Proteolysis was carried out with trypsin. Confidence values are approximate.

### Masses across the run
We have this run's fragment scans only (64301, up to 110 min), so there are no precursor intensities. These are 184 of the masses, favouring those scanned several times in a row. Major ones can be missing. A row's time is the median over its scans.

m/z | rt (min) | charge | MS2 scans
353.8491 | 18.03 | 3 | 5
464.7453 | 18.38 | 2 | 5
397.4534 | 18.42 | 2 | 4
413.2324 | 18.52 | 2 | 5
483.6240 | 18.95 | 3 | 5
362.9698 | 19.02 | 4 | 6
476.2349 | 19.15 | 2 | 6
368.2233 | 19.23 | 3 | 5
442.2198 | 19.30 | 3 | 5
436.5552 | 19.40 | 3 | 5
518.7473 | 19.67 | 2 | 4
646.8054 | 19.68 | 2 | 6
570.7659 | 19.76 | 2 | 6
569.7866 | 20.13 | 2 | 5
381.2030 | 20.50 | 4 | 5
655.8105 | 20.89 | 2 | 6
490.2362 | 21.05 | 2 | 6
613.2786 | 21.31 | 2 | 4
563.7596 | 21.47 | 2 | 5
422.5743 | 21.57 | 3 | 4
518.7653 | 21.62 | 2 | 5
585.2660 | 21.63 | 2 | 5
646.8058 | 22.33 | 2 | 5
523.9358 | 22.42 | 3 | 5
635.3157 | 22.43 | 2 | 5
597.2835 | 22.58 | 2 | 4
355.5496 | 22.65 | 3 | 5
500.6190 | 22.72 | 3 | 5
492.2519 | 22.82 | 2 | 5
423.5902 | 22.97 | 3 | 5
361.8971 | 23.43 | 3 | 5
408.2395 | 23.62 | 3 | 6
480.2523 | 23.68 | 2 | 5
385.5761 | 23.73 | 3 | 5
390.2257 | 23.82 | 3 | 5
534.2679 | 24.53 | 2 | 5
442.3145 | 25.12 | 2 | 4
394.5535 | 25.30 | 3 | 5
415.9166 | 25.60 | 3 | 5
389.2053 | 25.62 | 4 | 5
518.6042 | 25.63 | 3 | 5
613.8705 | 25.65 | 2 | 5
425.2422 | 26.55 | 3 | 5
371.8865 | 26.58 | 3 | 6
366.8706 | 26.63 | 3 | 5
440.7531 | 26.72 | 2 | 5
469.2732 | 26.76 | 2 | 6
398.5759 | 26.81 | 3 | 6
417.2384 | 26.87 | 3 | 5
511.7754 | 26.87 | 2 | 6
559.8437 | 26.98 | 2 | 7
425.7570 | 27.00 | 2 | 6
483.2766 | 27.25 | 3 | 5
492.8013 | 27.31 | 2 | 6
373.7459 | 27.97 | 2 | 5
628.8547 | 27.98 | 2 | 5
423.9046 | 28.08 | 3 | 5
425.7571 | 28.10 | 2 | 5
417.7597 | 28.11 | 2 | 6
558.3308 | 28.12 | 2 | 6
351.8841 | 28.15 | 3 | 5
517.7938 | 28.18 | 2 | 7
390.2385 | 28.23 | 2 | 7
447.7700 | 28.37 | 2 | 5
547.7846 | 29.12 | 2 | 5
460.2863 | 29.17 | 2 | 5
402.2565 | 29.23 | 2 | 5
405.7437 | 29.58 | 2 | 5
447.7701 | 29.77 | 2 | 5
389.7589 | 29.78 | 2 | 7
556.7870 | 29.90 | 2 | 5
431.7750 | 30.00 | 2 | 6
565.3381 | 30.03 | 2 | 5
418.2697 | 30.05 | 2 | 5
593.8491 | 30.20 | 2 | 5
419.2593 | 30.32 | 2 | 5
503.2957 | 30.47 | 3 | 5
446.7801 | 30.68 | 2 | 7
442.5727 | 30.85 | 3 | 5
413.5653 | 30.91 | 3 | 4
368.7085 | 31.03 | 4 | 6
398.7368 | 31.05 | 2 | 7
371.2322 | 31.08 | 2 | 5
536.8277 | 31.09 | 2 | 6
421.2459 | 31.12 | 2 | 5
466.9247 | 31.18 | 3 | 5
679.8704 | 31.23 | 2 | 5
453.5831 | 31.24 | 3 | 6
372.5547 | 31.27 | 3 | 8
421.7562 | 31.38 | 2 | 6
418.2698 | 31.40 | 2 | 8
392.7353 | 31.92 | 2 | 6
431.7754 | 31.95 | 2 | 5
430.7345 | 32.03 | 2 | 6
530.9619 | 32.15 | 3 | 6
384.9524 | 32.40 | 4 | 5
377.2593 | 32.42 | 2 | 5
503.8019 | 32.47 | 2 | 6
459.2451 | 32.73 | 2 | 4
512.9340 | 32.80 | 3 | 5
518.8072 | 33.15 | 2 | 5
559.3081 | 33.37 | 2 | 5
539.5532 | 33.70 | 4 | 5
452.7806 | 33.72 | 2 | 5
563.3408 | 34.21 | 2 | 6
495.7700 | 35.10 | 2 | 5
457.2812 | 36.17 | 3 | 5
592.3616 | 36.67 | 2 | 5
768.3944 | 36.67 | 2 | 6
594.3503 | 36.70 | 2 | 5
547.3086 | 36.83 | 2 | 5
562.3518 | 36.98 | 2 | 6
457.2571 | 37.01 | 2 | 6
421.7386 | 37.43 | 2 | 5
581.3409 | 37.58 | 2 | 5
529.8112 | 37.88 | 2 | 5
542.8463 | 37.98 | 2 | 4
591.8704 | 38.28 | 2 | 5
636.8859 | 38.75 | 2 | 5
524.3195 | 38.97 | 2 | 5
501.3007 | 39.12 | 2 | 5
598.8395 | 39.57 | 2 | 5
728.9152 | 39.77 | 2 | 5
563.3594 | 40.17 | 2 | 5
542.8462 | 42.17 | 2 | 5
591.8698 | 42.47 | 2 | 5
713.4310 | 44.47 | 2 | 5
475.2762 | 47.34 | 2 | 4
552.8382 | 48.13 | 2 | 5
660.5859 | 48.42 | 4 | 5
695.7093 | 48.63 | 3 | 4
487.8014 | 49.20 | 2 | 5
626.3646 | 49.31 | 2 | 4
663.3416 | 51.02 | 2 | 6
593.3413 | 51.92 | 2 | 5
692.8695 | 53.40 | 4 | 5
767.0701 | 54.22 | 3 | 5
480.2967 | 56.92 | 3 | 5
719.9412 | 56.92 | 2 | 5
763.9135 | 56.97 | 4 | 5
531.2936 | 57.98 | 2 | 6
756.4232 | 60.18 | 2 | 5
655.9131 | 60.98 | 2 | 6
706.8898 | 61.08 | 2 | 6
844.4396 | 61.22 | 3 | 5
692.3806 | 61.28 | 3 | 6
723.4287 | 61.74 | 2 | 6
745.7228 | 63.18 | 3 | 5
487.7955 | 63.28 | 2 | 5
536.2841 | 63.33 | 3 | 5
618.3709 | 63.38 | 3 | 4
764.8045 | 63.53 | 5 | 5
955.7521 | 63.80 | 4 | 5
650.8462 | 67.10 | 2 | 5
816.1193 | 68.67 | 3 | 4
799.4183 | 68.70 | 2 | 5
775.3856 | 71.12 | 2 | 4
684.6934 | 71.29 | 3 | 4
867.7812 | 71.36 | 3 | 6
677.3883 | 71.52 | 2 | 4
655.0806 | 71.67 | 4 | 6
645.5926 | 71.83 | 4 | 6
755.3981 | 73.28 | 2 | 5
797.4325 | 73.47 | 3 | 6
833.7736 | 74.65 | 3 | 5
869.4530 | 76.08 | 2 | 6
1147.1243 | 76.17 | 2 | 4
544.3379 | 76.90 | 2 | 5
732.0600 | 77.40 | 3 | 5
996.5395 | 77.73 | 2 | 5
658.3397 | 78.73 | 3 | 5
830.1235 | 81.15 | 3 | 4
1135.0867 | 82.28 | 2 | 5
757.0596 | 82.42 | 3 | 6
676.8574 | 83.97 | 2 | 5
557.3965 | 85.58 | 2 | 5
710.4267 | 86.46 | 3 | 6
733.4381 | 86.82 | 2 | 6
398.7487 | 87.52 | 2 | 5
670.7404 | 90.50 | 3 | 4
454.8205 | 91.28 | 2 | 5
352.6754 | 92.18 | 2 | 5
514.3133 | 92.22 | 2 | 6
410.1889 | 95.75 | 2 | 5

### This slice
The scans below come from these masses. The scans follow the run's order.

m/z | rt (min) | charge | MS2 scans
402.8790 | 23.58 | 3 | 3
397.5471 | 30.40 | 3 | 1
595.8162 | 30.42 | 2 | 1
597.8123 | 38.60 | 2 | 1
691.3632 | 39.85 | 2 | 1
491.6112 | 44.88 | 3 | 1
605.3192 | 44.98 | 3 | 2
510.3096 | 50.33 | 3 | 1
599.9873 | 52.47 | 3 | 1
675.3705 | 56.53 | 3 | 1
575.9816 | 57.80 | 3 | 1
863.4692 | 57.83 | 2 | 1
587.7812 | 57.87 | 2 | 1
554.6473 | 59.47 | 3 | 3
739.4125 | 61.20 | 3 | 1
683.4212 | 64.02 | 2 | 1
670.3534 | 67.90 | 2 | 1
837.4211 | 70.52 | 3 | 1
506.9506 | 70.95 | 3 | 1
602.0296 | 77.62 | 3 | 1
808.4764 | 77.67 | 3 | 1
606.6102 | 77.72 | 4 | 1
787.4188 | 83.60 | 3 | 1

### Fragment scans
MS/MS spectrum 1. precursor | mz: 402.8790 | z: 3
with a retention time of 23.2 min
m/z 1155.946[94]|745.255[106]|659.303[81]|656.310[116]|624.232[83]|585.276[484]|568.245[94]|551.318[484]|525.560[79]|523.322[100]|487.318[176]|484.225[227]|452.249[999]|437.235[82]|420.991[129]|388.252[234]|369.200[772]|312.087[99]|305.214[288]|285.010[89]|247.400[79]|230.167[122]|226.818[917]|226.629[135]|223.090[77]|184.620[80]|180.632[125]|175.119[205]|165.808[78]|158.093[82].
Best candidate: [+304.2071]-M[+15.9949]VATDGHR (confidence 0.99)
Peak assignments: y1-NH3 158.093 | y1 175.119 | tag ion 305.214 | y3 369.200 | b1 452.249 | y4 484.225 | b2-CH4SO 487.318 | a2 523.322 | b2 551.318 | y5-NH3 568.245 | y5 585.276 | y6 656.310

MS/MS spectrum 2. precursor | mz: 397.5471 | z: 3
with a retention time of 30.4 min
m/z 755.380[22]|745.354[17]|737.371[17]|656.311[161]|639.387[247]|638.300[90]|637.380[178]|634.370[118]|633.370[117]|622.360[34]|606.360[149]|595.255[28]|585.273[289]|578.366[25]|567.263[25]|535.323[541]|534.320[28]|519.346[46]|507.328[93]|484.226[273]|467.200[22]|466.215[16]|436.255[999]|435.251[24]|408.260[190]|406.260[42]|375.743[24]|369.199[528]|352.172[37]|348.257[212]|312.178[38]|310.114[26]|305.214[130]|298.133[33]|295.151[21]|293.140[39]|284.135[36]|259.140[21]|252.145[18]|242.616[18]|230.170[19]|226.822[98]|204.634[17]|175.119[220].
Relative to scan 1, this peptide measures about 16.00 Da lighter. The peaks in common include that scan's y1, y3, y4, y5 and y6. Moved by the same mass: that scan's b1 to 436.255, b2 to 535.323.
Best candidate: [+304.2071]-MVATDGHR (confidence 0.99)
Peak assignments: y1 175.119 | y4++ 242.616 | y5-H2O++ 284.135 | y5++ 293.140 | y2-NH3 295.151 | tag ion 305.214 | int. DGH 310.114 | y2 312.178 | y3-NH3 352.172 | y3 369.199 | a1 408.260 | b1 436.255 | y4-H2O 466.215 | y4-NH3 467.200 | y4 484.226 | a2 507.328 | b2 535.323 | y5-H2O 567.263 | a3 578.366 | y5 585.273 | b3 606.360 | y6-H2O 638.300 | y6 656.311 | y7-H2O 737.371 | y7 755.380

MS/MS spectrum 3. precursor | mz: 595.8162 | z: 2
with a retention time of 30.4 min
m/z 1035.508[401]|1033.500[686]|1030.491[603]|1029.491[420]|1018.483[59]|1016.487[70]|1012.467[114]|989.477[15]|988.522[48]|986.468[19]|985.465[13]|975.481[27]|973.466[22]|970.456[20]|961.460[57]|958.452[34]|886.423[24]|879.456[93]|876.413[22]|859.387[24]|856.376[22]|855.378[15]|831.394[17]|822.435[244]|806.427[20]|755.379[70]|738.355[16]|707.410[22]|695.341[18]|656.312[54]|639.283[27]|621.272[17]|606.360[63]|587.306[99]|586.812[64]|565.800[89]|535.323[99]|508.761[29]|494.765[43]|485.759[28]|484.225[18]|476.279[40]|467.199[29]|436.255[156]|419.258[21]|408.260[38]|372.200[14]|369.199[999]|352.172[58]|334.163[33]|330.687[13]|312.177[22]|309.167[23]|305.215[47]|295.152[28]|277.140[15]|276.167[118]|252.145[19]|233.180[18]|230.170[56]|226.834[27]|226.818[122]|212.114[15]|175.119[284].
Same neutral mass as scan 2, at another charge and at about the same time. Recurring here: scan 2's b2, b3, y1, y2, y3, y4, y6 and y7.
Best candidate: [+304.2071]-MVATDGHR (confidence 0.99)
Peak assignments: y1 175.119 | y2-NH3 295.152 | tag ion 305.215 | y2 312.177 | y3-NH3 352.172 | y3 369.199 | a1 408.260 | b1 436.255 | y4-NH3 467.199 | y4 484.225 | b7++ 508.761 | b2 535.323 | prec-H2O++ 586.812 | prec-NH3++ 587.306 | b3 606.360 | y6-NH3 639.283 | y6 656.312 | b4 707.410 | y7-NH3 738.355 | y7 755.379 | b5 822.435 | b6 879.456

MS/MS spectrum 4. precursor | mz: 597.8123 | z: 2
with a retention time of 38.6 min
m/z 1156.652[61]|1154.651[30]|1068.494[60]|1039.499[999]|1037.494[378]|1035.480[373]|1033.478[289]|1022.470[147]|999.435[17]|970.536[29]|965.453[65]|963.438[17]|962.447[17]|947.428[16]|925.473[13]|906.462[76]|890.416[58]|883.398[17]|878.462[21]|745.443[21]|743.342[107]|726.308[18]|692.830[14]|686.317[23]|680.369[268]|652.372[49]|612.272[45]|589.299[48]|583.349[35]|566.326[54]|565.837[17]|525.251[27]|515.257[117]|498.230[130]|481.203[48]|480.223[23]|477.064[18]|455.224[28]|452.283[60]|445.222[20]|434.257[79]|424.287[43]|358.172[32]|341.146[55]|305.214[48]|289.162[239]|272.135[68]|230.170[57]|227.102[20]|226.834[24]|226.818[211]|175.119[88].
Best candidate: [+304.2071]-FGGNPENR (confidence 0.99)
Peak assignments: y1 175.119 | y2-NH3 272.135 | y2 289.162 | tag ion 305.214 | int. NPE 341.146 | a1 424.287 | b1 452.283 | y4-NH3 498.230 | y4 515.257 | b3 566.326 | prec-NH3++ 589.299 | y5-NH3 612.272 | a4 652.372 | b4 680.369 | y6 686.317 | y7-NH3 726.308 | y7 743.342 | a6 878.462 | b6 906.462

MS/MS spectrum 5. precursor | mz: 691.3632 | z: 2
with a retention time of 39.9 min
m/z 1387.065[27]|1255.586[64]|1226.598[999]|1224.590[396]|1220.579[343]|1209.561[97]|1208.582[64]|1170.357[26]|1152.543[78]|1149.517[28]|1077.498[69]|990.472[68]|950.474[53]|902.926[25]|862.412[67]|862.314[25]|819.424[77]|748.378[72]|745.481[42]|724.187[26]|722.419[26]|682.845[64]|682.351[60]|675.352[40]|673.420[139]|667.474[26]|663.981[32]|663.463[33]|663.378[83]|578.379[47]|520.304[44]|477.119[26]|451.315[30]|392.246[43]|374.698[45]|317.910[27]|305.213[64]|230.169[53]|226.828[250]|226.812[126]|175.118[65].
Best candidate: [+304.2071]-SQNGGAMSLGR (confidence 0.99)
Peak assignments: y1 175.118 | tag ion 305.213 | y8++ 374.698 | b1 392.246 | b2 520.304 | prec-H2O++ 682.351 | prec-NH3++ 682.845 | b5 748.378 | b6 819.424 | y9 862.412 | b7 950.474 | y10 990.472

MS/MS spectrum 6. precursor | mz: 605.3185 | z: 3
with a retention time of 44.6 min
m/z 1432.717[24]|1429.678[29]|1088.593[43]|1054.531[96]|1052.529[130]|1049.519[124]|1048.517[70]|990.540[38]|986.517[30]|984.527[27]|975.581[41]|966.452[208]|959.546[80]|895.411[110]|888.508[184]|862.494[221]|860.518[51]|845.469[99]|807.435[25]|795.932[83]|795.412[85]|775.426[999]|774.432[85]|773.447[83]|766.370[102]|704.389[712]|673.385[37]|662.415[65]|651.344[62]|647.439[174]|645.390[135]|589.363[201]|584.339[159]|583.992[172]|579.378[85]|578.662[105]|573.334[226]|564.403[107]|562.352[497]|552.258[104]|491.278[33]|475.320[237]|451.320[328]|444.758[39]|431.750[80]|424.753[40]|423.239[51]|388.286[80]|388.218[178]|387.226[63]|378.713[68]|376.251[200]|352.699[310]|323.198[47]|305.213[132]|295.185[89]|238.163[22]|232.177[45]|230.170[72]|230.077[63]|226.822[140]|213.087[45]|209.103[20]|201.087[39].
Best candidate: [+304.2071]-SMGADEAHM[+15.9949]IK[+304.2071] (confidence 0.90)
Peak assignments: tag ion 305.213 | y4++ 424.753 | y1 451.320 | b8++ 552.258 | y2 564.403 | y3-CH4SO 647.439 | b4 651.344 | b5 766.370 | b6 895.411 | b7 966.452

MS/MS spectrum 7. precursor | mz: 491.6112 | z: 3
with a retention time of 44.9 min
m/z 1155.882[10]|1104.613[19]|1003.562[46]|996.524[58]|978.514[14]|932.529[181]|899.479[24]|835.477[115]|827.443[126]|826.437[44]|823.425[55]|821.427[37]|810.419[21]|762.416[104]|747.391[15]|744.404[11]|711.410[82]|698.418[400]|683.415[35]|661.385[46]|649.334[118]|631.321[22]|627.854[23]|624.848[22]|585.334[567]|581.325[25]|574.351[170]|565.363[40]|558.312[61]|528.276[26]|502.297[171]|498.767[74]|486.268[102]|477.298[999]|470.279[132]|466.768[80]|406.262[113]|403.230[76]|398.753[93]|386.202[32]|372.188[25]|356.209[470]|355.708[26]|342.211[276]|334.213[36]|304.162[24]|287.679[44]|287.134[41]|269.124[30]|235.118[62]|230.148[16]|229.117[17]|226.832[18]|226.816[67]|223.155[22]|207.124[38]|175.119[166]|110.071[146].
Best candidate: [+304.2071]-TAPHIM[+15.9949]VVER (confidence 0.99)
Peak assignments: imm H 110.071 | y1 175.119 | int. PH-CO 207.124 | int. VE 229.117 | int. PH 235.118 | y2-NH3 287.134 | y2 304.162 | b4++ 356.209 | y3-NH3 386.202 | y3 403.230 | b1 406.262 | y8-CH4SO++ 466.768 | prec-CH4SO+++ 470.279 | b2 477.298 | b6++ 486.268 | y8++ 498.767 | y4 502.297 | b3 574.351 | b8++ 585.334 | y5-H2O 631.321 | y5 649.334 | a4 683.415 | y6-CH4SO 698.418 | b4 711.410 | y6-H2O 744.404 | y6 762.416 | y7-CH4SO 835.477 | y7 899.479 | y8-CH4SO 932.529 | y8-H2O 978.514 | y8 996.524 | y9-CH4SO 1003.562

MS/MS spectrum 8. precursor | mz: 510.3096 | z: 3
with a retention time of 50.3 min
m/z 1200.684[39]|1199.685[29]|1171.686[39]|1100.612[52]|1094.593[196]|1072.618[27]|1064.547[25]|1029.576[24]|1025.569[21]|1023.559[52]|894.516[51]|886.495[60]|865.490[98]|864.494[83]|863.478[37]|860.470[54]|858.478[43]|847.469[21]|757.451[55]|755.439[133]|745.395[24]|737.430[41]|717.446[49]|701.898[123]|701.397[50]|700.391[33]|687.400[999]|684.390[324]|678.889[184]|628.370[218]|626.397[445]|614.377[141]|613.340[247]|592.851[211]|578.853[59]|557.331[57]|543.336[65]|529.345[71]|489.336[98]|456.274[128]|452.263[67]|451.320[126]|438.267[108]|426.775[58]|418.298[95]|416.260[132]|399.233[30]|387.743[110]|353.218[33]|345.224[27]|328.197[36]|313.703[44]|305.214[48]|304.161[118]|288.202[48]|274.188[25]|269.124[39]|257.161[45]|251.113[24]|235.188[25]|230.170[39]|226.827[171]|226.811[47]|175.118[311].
Best candidate: [+304.2071]-LAEREPIAAVR (confidence 0.99)
Peak assignments: y1 175.118 | y2-NH3 257.161 | y2 274.188 | tag ion 305.214 | y6++ 313.703 | y3-NH3 328.197 | y3 345.224 | int. PIAA 353.218 | b4++ 387.743 | y4-NH3 399.233 | y4 416.260 | b1 418.298 | b5++ 452.263 | y8++ 456.274 | b2 489.336 | y5 529.345 | b7++ 557.331 | b8++ 592.851 | y6 626.397 | b9++ 628.370 | y7-H2O 737.430 | y7 755.439 | b4-NH3 757.451 | b5-NH3 886.495 | y8-NH3 894.516 | y9-NH3 1023.559 | y10-NH3 1094.593

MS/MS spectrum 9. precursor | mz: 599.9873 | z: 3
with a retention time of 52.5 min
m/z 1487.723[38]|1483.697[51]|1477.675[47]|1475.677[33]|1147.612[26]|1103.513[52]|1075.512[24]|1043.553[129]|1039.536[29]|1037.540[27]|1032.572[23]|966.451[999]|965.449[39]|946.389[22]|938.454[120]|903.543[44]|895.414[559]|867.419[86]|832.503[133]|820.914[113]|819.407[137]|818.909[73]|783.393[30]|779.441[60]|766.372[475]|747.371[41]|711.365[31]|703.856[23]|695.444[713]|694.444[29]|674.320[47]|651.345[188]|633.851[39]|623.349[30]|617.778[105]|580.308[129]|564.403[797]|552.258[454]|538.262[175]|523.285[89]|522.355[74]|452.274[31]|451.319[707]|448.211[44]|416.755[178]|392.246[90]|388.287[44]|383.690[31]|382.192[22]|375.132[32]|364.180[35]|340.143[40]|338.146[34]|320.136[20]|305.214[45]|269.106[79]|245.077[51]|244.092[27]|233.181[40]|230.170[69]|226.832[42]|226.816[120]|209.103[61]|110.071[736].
Compared with scan 6, the neutral mass is about 15.99 Da lighter. Shared peaks include scan 6's b4, b5, b6, b7, b8++, y1 and y2. Shifted by that mass, divided by the ion's charge: scan 6's y4++ to 416.755.
Best candidate: [+304.2071]-SMGADEAHMIK[+304.2071] (confidence 0.99)
Peak assignments: imm H 110.071 | int. AH 209.103 | int. GAD 244.092 | int. DE 245.077 | int. HM 269.106 | tag ion 305.214 | int. EAH-H2O 320.136 | int. EAH 338.146 | int. AHM 340.143 | int. MGAD 375.132 | int. HMI 382.192 | b1 392.246 | y4++ 416.755 | y1 451.319 | y5++ 452.274 | b2 523.285 | b8++ 552.258 | y2 564.403 | b3 580.308 | b9++ 617.778 | a4 623.349 | b4 651.345 | b10++ 674.320 | y3 695.444 | y10++ 703.856 | b5 766.372 | y4 832.503 | a6 867.419 | b6 895.414 | y5 903.543 | a7 938.454 | b7 966.451 | y6 1032.572 | a8 1075.512 | b8 1103.513 | y7 1147.612

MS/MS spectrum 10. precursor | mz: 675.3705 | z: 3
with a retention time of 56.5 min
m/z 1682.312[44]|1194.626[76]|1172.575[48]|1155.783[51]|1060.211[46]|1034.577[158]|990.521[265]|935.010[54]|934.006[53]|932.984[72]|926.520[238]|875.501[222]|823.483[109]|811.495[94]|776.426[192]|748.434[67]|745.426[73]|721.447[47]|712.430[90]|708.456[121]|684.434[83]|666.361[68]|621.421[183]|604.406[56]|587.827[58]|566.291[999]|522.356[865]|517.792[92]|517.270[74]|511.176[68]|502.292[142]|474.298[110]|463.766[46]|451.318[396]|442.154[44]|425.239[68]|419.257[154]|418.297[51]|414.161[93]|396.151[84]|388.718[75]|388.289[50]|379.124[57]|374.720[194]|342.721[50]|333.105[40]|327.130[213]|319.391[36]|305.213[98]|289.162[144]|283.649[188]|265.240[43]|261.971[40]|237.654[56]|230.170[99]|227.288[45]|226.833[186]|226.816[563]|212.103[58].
Best candidate: [+304.2071]-GGM[+15.9949]PLVDPNDSVAK[+304.2071] (confidence 0.99)
Peak assignments: int. PN 212.103 | tag ion 305.213 | int. DPN 327.130 | int. PNDS 414.161 | b2 419.257 | int. PLVD 425.239 | int. DPND 442.154 | y1 451.318 | b3-CH4SO 502.292 | y7++ 517.792 | y2 522.356 | b3 566.291 | y3 621.421 | y4 708.456 | b5-CH4SO 712.430 | a5 748.434 | b5 776.426 | b6-CH4SO 811.495 | y5 823.483 | b6 875.501 | b7-CH4SO 926.520 | b7 990.521 | y7 1034.577

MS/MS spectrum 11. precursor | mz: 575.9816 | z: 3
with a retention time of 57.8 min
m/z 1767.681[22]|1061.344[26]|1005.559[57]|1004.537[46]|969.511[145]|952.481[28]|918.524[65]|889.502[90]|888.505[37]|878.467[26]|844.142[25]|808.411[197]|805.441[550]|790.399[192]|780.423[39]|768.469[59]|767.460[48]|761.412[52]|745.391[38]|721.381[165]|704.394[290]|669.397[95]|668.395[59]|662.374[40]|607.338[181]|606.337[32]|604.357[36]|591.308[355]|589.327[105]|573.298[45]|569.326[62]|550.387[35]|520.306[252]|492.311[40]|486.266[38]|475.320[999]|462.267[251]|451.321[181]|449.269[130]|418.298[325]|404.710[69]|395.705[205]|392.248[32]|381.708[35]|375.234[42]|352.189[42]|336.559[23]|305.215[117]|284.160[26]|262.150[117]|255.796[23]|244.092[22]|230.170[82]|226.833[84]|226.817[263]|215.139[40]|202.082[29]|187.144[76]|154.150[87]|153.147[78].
Best candidate: [+304.2071]-SGASNSLTLESSLR (confidence 0.99)
Peak assignments: int. LT-CO 187.144 | int. SN 202.082 | int. LT 215.139 | tag ion 305.215 | y3 375.234 | b1 392.248 | b2 449.269 | y4 462.267 | a3 492.311 | b3 520.306 | y5-H2O 573.298 | b4-H2O 589.327 | y5 591.308 | b4 607.338 | y6 704.394 | b5 721.381 | a6 780.423 | b6-H2O 790.399 | y7 805.441 | b6 808.411 | y8 918.524 | b8-H2O 1004.537 | y9 1005.559

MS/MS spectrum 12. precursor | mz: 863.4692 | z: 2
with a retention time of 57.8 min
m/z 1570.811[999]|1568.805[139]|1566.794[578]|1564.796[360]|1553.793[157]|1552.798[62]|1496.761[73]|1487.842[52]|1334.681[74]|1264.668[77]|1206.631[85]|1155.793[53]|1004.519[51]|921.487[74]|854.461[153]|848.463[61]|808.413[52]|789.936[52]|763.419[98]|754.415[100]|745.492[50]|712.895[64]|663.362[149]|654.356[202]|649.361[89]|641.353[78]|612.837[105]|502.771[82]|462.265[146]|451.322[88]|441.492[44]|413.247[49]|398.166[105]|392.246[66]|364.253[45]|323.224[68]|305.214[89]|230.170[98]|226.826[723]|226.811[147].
The same neutral mass as scan 11, at another charge and at about the same time. Recurring here: that scan's b1, b6 and y4.
Best candidate: [+304.2071]-SGASNSLTLESSLR (confidence 0.90)
Peak assignments: tag ion 305.214 | a1 364.253 | b1 392.246 | y4 462.265 | b6 808.413 | prec-H2O++ 854.461 | b7 921.487 | b8-H2O 1004.519 | y11 1206.631 | b10 1264.668 | y13 1334.681

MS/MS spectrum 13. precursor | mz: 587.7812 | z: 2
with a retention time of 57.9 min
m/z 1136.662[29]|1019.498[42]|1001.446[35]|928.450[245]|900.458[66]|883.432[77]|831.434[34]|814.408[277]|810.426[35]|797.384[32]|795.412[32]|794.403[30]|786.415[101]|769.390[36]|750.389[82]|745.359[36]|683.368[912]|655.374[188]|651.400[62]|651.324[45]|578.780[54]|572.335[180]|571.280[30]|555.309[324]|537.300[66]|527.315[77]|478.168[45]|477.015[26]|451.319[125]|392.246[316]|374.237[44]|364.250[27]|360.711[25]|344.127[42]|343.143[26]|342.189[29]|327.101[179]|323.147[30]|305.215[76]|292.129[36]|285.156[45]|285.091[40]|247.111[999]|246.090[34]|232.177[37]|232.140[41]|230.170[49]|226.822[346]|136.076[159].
Best candidate: [+304.2071]-SYQMNPM (confidence 0.95)
Peak assignments: imm Y 136.076 | int. MN 246.090 | y2 247.111 | int. YQ 292.129 | tag ion 305.215 | y3-H2O 343.143 | y3-NH3 344.127 | a1 364.250 | b1 392.246 | a2 527.315 | b2-H2O 537.300 | b2 555.309 | prec-H2O++ 578.780 | a3 655.374 | b3 683.368 | a4 786.415 | b4-NH3 797.384 | b4 814.408 | a5 900.458 | b5 928.450

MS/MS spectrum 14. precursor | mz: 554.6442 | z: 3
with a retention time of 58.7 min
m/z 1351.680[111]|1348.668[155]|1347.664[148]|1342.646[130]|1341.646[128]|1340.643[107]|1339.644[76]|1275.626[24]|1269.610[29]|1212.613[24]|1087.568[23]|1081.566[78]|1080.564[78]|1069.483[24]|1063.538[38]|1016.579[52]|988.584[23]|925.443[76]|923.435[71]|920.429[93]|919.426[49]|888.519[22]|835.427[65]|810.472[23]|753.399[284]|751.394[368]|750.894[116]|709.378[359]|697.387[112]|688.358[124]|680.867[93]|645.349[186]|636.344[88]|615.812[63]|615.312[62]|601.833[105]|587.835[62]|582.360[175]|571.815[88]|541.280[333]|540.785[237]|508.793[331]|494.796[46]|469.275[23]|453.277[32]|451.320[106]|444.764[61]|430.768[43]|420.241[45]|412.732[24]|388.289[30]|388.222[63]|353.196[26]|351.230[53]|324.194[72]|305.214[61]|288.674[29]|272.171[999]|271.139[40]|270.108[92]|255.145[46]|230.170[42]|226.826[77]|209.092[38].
Best candidate: [+304.2071]-DREFIDMK[+304.2071] (confidence 0.99)
Peak assignments: b2++ 288.674 | tag ion 305.214 | b3++ 353.196 | b1 420.241 | y1 451.320 | b6++ 540.785 | y2 582.360 | b3-NH3 688.358 | y3 697.387 | y4 810.472 | b4-NH3 835.427 | b6-NH3 1063.538 | b6 1080.564 | b6 M+1 1081.566

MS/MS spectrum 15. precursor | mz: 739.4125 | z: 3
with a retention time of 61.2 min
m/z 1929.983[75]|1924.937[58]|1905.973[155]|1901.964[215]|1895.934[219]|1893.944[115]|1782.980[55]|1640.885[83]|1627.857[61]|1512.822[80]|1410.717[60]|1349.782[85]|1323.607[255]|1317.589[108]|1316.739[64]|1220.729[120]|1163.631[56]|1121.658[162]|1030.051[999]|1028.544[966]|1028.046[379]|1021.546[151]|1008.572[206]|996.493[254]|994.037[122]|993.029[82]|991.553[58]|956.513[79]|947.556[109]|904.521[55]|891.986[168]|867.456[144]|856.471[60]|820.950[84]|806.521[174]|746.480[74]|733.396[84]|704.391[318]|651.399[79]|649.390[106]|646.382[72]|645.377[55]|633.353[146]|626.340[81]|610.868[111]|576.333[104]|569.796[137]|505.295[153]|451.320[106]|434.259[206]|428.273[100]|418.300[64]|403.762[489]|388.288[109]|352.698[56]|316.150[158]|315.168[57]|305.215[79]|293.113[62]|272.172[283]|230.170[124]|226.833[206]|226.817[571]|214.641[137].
Best candidate: [+304.2071]-EAAGAYEVLSDAQK[+304.2071]R (confidence 0.99)
Peak assignments: tag ion 305.215 | int. LSD 316.150 | y4++ 403.762 | b1 434.259 | b2 505.295 | b3 576.333 | y8++ 610.868 | b4 633.353 | b5 704.391 | prec-H2O+++ 733.396 | y4 806.521 | y12++ 820.950 | y13++ 856.471 | b6 867.456 | y14++ 891.986 | y5-NH3 904.521 | y6-NH3 991.553 | b7 996.493 | y6 1008.572 | b14++ 1021.546 | y7 1121.658 | y8 1220.729 | y9 1349.782 | b11 1410.717 | y10 1512.822 | y12 1640.885 | y14 1782.980

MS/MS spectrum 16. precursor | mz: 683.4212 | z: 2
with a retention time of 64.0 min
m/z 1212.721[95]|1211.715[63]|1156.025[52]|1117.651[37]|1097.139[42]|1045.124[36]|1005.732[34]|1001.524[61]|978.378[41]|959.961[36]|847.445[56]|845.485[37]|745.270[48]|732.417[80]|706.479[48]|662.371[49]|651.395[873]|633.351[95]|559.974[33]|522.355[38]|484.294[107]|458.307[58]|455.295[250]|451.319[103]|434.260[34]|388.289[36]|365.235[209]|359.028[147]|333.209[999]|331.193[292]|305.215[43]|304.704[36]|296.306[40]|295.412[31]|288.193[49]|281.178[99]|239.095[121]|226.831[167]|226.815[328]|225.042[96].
Best candidate: not identified

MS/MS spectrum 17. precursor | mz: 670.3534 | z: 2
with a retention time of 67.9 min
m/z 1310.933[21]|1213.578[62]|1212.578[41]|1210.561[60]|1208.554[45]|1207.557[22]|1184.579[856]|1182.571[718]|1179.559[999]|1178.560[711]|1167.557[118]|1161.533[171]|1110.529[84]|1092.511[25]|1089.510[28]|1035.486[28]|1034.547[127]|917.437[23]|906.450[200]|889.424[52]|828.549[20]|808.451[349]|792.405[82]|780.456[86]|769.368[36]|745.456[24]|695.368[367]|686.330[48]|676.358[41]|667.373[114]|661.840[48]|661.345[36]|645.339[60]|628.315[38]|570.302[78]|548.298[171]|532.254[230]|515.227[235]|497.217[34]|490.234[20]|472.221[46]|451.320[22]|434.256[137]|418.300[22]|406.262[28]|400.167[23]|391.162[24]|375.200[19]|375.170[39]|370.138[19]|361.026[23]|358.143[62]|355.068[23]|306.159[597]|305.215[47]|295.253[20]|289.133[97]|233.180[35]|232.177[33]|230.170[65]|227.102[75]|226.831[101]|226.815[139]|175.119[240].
Best candidate: [+304.2071]-ENFLPEMR (confidence 0.99)
Peak assignments: y1 175.119 | y2-NH3 289.133 | tag ion 305.215 | y2 306.159 | int. PEM 358.143 | int. NFL 375.200 | a1 406.262 | b1 434.256 | y4-NH3 515.227 | y4 532.254 | b2 548.298 | y5-NH3 628.315 | y5 645.339 | prec-H2O++ 661.345 | prec-NH3++ 661.840 | a3 667.373 | b3 695.368 | a4 780.456 | y6 792.405 | b4 808.451 | y7-NH3 889.424 | y7 906.450 | b6 1034.547

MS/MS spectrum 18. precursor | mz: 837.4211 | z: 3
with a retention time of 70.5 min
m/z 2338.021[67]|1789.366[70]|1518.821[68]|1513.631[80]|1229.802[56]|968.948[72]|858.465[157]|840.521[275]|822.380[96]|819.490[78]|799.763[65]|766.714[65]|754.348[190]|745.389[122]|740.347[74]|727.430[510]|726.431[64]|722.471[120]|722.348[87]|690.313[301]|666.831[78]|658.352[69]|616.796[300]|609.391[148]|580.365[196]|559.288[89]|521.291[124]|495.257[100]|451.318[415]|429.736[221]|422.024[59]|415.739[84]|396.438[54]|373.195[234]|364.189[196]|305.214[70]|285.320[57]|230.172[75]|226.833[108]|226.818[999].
Best candidate: [+304.2071]-TDHSIMQDM[+15.9949]QYIFEK[+304.2071] (confidence 0.99)
Peak assignments: tag ion 305.214 | b4-H2O++ 364.189 | b4++ 373.195 | b5++ 429.736 | y1 451.318 | b6++ 495.257 | b2 521.291 | b7++ 559.288 | y2 580.365 | b8++ 616.796 | b3 658.352 | b9++ 690.313 | y3 727.430 | b4 745.389 | b10++ 754.348 | y4 840.521 | b5 858.465

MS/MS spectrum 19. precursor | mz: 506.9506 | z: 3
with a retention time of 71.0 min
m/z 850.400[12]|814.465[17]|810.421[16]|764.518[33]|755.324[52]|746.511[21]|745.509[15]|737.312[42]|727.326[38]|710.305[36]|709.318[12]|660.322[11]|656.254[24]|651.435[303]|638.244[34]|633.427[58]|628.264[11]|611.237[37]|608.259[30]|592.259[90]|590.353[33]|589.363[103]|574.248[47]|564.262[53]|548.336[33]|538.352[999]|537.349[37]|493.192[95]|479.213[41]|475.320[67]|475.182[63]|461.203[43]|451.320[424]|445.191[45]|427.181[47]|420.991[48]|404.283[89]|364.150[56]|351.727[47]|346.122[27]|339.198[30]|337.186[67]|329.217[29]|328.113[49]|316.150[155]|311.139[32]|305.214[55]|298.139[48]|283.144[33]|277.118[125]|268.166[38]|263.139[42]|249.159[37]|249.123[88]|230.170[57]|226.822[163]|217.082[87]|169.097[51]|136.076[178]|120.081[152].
Best candidate: FESEVYILSK[+304.2071] (confidence 0.99)
Peak assignments: imm F 120.081 | imm Y 136.076 | int. ES 217.082 | a2 249.123 | int. VY 263.139 | b2 277.118 | int. SEV-H2O 298.139 | tag ion 305.214 | int. SEV 316.150 | int. ESE-H2O 328.113 | int. ESE 346.122 | b3 364.150 | int. ESEV 445.191 | y1 451.320 | b4-H2O 475.182 | int. SEVY 479.213 | b4 493.192 | y2 538.352 | a5 564.262 | b5-H2O 574.248 | b5 592.259 | y3-H2O 633.427 | y3 651.435 | a6 727.326 | b6-H2O 737.312 | y4-H2O 746.511 | b6 755.324 | y4 764.518 | b7-H2O 850.400

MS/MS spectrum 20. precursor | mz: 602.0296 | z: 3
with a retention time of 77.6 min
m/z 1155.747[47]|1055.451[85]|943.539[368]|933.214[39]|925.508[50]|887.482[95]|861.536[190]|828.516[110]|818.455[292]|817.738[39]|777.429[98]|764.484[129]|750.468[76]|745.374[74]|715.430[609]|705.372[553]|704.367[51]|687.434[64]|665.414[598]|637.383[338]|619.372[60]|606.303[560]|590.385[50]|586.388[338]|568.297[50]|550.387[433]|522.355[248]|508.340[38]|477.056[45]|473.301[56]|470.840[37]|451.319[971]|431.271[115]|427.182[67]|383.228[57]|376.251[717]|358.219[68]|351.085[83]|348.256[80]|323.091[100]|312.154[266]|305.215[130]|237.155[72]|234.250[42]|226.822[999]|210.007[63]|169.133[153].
Best candidate: [+304.2071]-APLEIDPVDVK[+304.2071] (confidence 0.99)
Peak assignments: tag ion 305.215 | int. DPV 312.154 | a1 348.256 | b1 376.251 | int. DPVD 427.182 | y5++ 431.271 | y1 451.319 | b2 473.301 | y2 550.387 | int. PLEID 568.297 | b3 586.388 | y3 665.414 | a4 687.434 | b4 715.430 | y4 764.484 | b5 828.516 | y5 861.536 | b6 943.539

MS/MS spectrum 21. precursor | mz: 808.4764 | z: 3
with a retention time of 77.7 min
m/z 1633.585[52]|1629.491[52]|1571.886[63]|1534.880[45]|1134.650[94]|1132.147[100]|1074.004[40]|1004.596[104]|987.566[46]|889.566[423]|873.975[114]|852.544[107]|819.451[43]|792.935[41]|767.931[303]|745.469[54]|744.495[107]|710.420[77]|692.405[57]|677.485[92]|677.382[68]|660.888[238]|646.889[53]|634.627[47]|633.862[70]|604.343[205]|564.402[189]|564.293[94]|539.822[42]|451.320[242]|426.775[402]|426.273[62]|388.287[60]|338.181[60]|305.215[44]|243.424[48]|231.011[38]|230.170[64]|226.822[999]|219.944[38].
Best candidate: [+304.2071]-K[+304.2071]DPEELVDPDILK[+304.2071] (confidence 0.99)
Peak assignments: tag ion 305.215 | b2++ 426.775 | y1 451.320 | b4++ 539.822 | y2 564.402 | b5++ 604.343 | b6++ 660.888 | y3 677.485 | b7++ 710.420 | b8++ 767.931 | b2 852.544 | b10++ 873.975 | y5 889.566 | y6-NH3 987.566 | y6 1004.596 | y11 1571.886

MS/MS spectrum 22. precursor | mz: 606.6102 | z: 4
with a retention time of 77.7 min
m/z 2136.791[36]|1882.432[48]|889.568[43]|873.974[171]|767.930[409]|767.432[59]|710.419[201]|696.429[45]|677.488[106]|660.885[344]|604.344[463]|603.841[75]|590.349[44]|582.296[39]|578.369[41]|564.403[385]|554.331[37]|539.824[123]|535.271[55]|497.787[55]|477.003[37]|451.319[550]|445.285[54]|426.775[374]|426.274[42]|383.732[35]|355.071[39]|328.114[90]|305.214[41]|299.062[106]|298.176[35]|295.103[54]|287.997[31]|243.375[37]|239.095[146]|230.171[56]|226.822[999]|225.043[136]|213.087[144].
The same neutral mass as scan 21, in a different charge state and at about the same time. The peaks in common include scan 21's b6++, b7++, b8++, b10++, y1, y2, y3 and y5.
Best candidate: [+304.2071]-K[+304.2071]DPEELVDPDILK[+304.2071] (confidence 0.99)
Peak assignments: int. DP 213.087 | tag ion 305.214 | int. DPD 328.114 | b2++ 426.775 | y5++ 445.285 | y1 451.319 | b4++ 539.824 | y2 564.403 | b5++ 604.344 | b6++ 660.885 | y3 677.488 | b7++ 710.419 | b8++ 767.930 | b10++ 873.974 | y5 889.568

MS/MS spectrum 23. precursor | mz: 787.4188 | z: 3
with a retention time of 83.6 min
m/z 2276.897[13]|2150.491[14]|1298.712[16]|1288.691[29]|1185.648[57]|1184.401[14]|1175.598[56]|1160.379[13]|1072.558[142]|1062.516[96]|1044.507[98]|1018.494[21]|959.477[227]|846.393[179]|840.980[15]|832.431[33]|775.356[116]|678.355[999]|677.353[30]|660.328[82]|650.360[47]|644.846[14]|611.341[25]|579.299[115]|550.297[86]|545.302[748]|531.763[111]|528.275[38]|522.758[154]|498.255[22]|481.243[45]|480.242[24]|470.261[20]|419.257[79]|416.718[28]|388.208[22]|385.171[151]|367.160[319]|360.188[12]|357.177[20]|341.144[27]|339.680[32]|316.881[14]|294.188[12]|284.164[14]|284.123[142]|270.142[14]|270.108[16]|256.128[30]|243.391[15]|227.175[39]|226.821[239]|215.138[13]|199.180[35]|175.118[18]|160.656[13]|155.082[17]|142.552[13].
Best candidate: [+304.2071]-NMQPGETLLIIADDPATTR (confidence 0.99)
Peak assignments: int. PG 155.082 | y1 175.118 | int. LL-CO 199.180 | int. TL 215.138 | int. LL 227.175 | int. PAT 270.142 | int. PGE 284.123 | y3-NH3 360.188 | int. PGET 385.171 | b1 419.257 | y9++ 480.242 | int. PGETL 498.255 | y5-NH3 528.275 | y5 545.302 | b2 550.297 | int. PGETLL 611.341 | a3 650.360 | y6 660.328 | b3 678.355 | y7 775.356 | b5 832.431 | y8 846.393 | y9 959.477 | b7-H2O 1044.507 | b7 1062.516 | y10 1072.558 | b8 1175.598 | y11 1185.648 | b9 1288.691 | y12 1298.712

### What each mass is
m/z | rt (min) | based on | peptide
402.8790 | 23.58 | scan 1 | [+304.2071]-M[+15.9949]VATDGHR
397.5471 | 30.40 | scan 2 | [+304.2071]-MVATDGHR
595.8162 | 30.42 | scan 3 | [+304.2071]-MVATDGHR
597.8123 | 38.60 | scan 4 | [+304.2071]-FGGNPENR
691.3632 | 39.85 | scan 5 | [+304.2071]-SQNGGAMSLGR
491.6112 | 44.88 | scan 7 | [+304.2071]-TAPHIM[+15.9949]VVER
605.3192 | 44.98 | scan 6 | [+304.2071]-SMGADEAHM[+15.9949]IK[+304.2071]
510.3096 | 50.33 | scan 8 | [+304.2071]-LAEREPIAAVR
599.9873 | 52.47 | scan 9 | [+304.2071]-SMGADEAHMIK[+304.2071]
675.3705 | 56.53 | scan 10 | [+304.2071]-GGM[+15.9949]PLVDPNDSVAK[+304.2071]
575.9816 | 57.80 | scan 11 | [+304.2071]-SGASNSLTLESSLR
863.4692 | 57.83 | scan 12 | [+304.2071]-SGASNSLTLESSLR
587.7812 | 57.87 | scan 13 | [+304.2071]-SYQMNPM
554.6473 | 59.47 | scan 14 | [+304.2071]-DREFIDMK[+304.2071]
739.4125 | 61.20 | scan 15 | [+304.2071]-EAAGAYEVLSDAQK[+304.2071]R
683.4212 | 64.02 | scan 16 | not assigned
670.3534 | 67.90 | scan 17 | [+304.2071]-ENFLPEMR
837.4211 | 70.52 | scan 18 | [+304.2071]-TDHSIMQDM[+15.9949]QYIFEK[+304.2071]
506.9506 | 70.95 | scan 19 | FESEVYILSK[+304.2071]
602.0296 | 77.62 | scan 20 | [+304.2071]-APLEIDPVDVK[+304.2071]
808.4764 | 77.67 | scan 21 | [+304.2071]-K[+304.2071]DPEELVDPDILK[+304.2071]
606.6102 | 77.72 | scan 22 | [+304.2071]-K[+304.2071]DPEELVDPDILK[+304.2071]
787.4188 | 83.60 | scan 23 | [+304.2071]-NMQPGETLLIIADDPATTR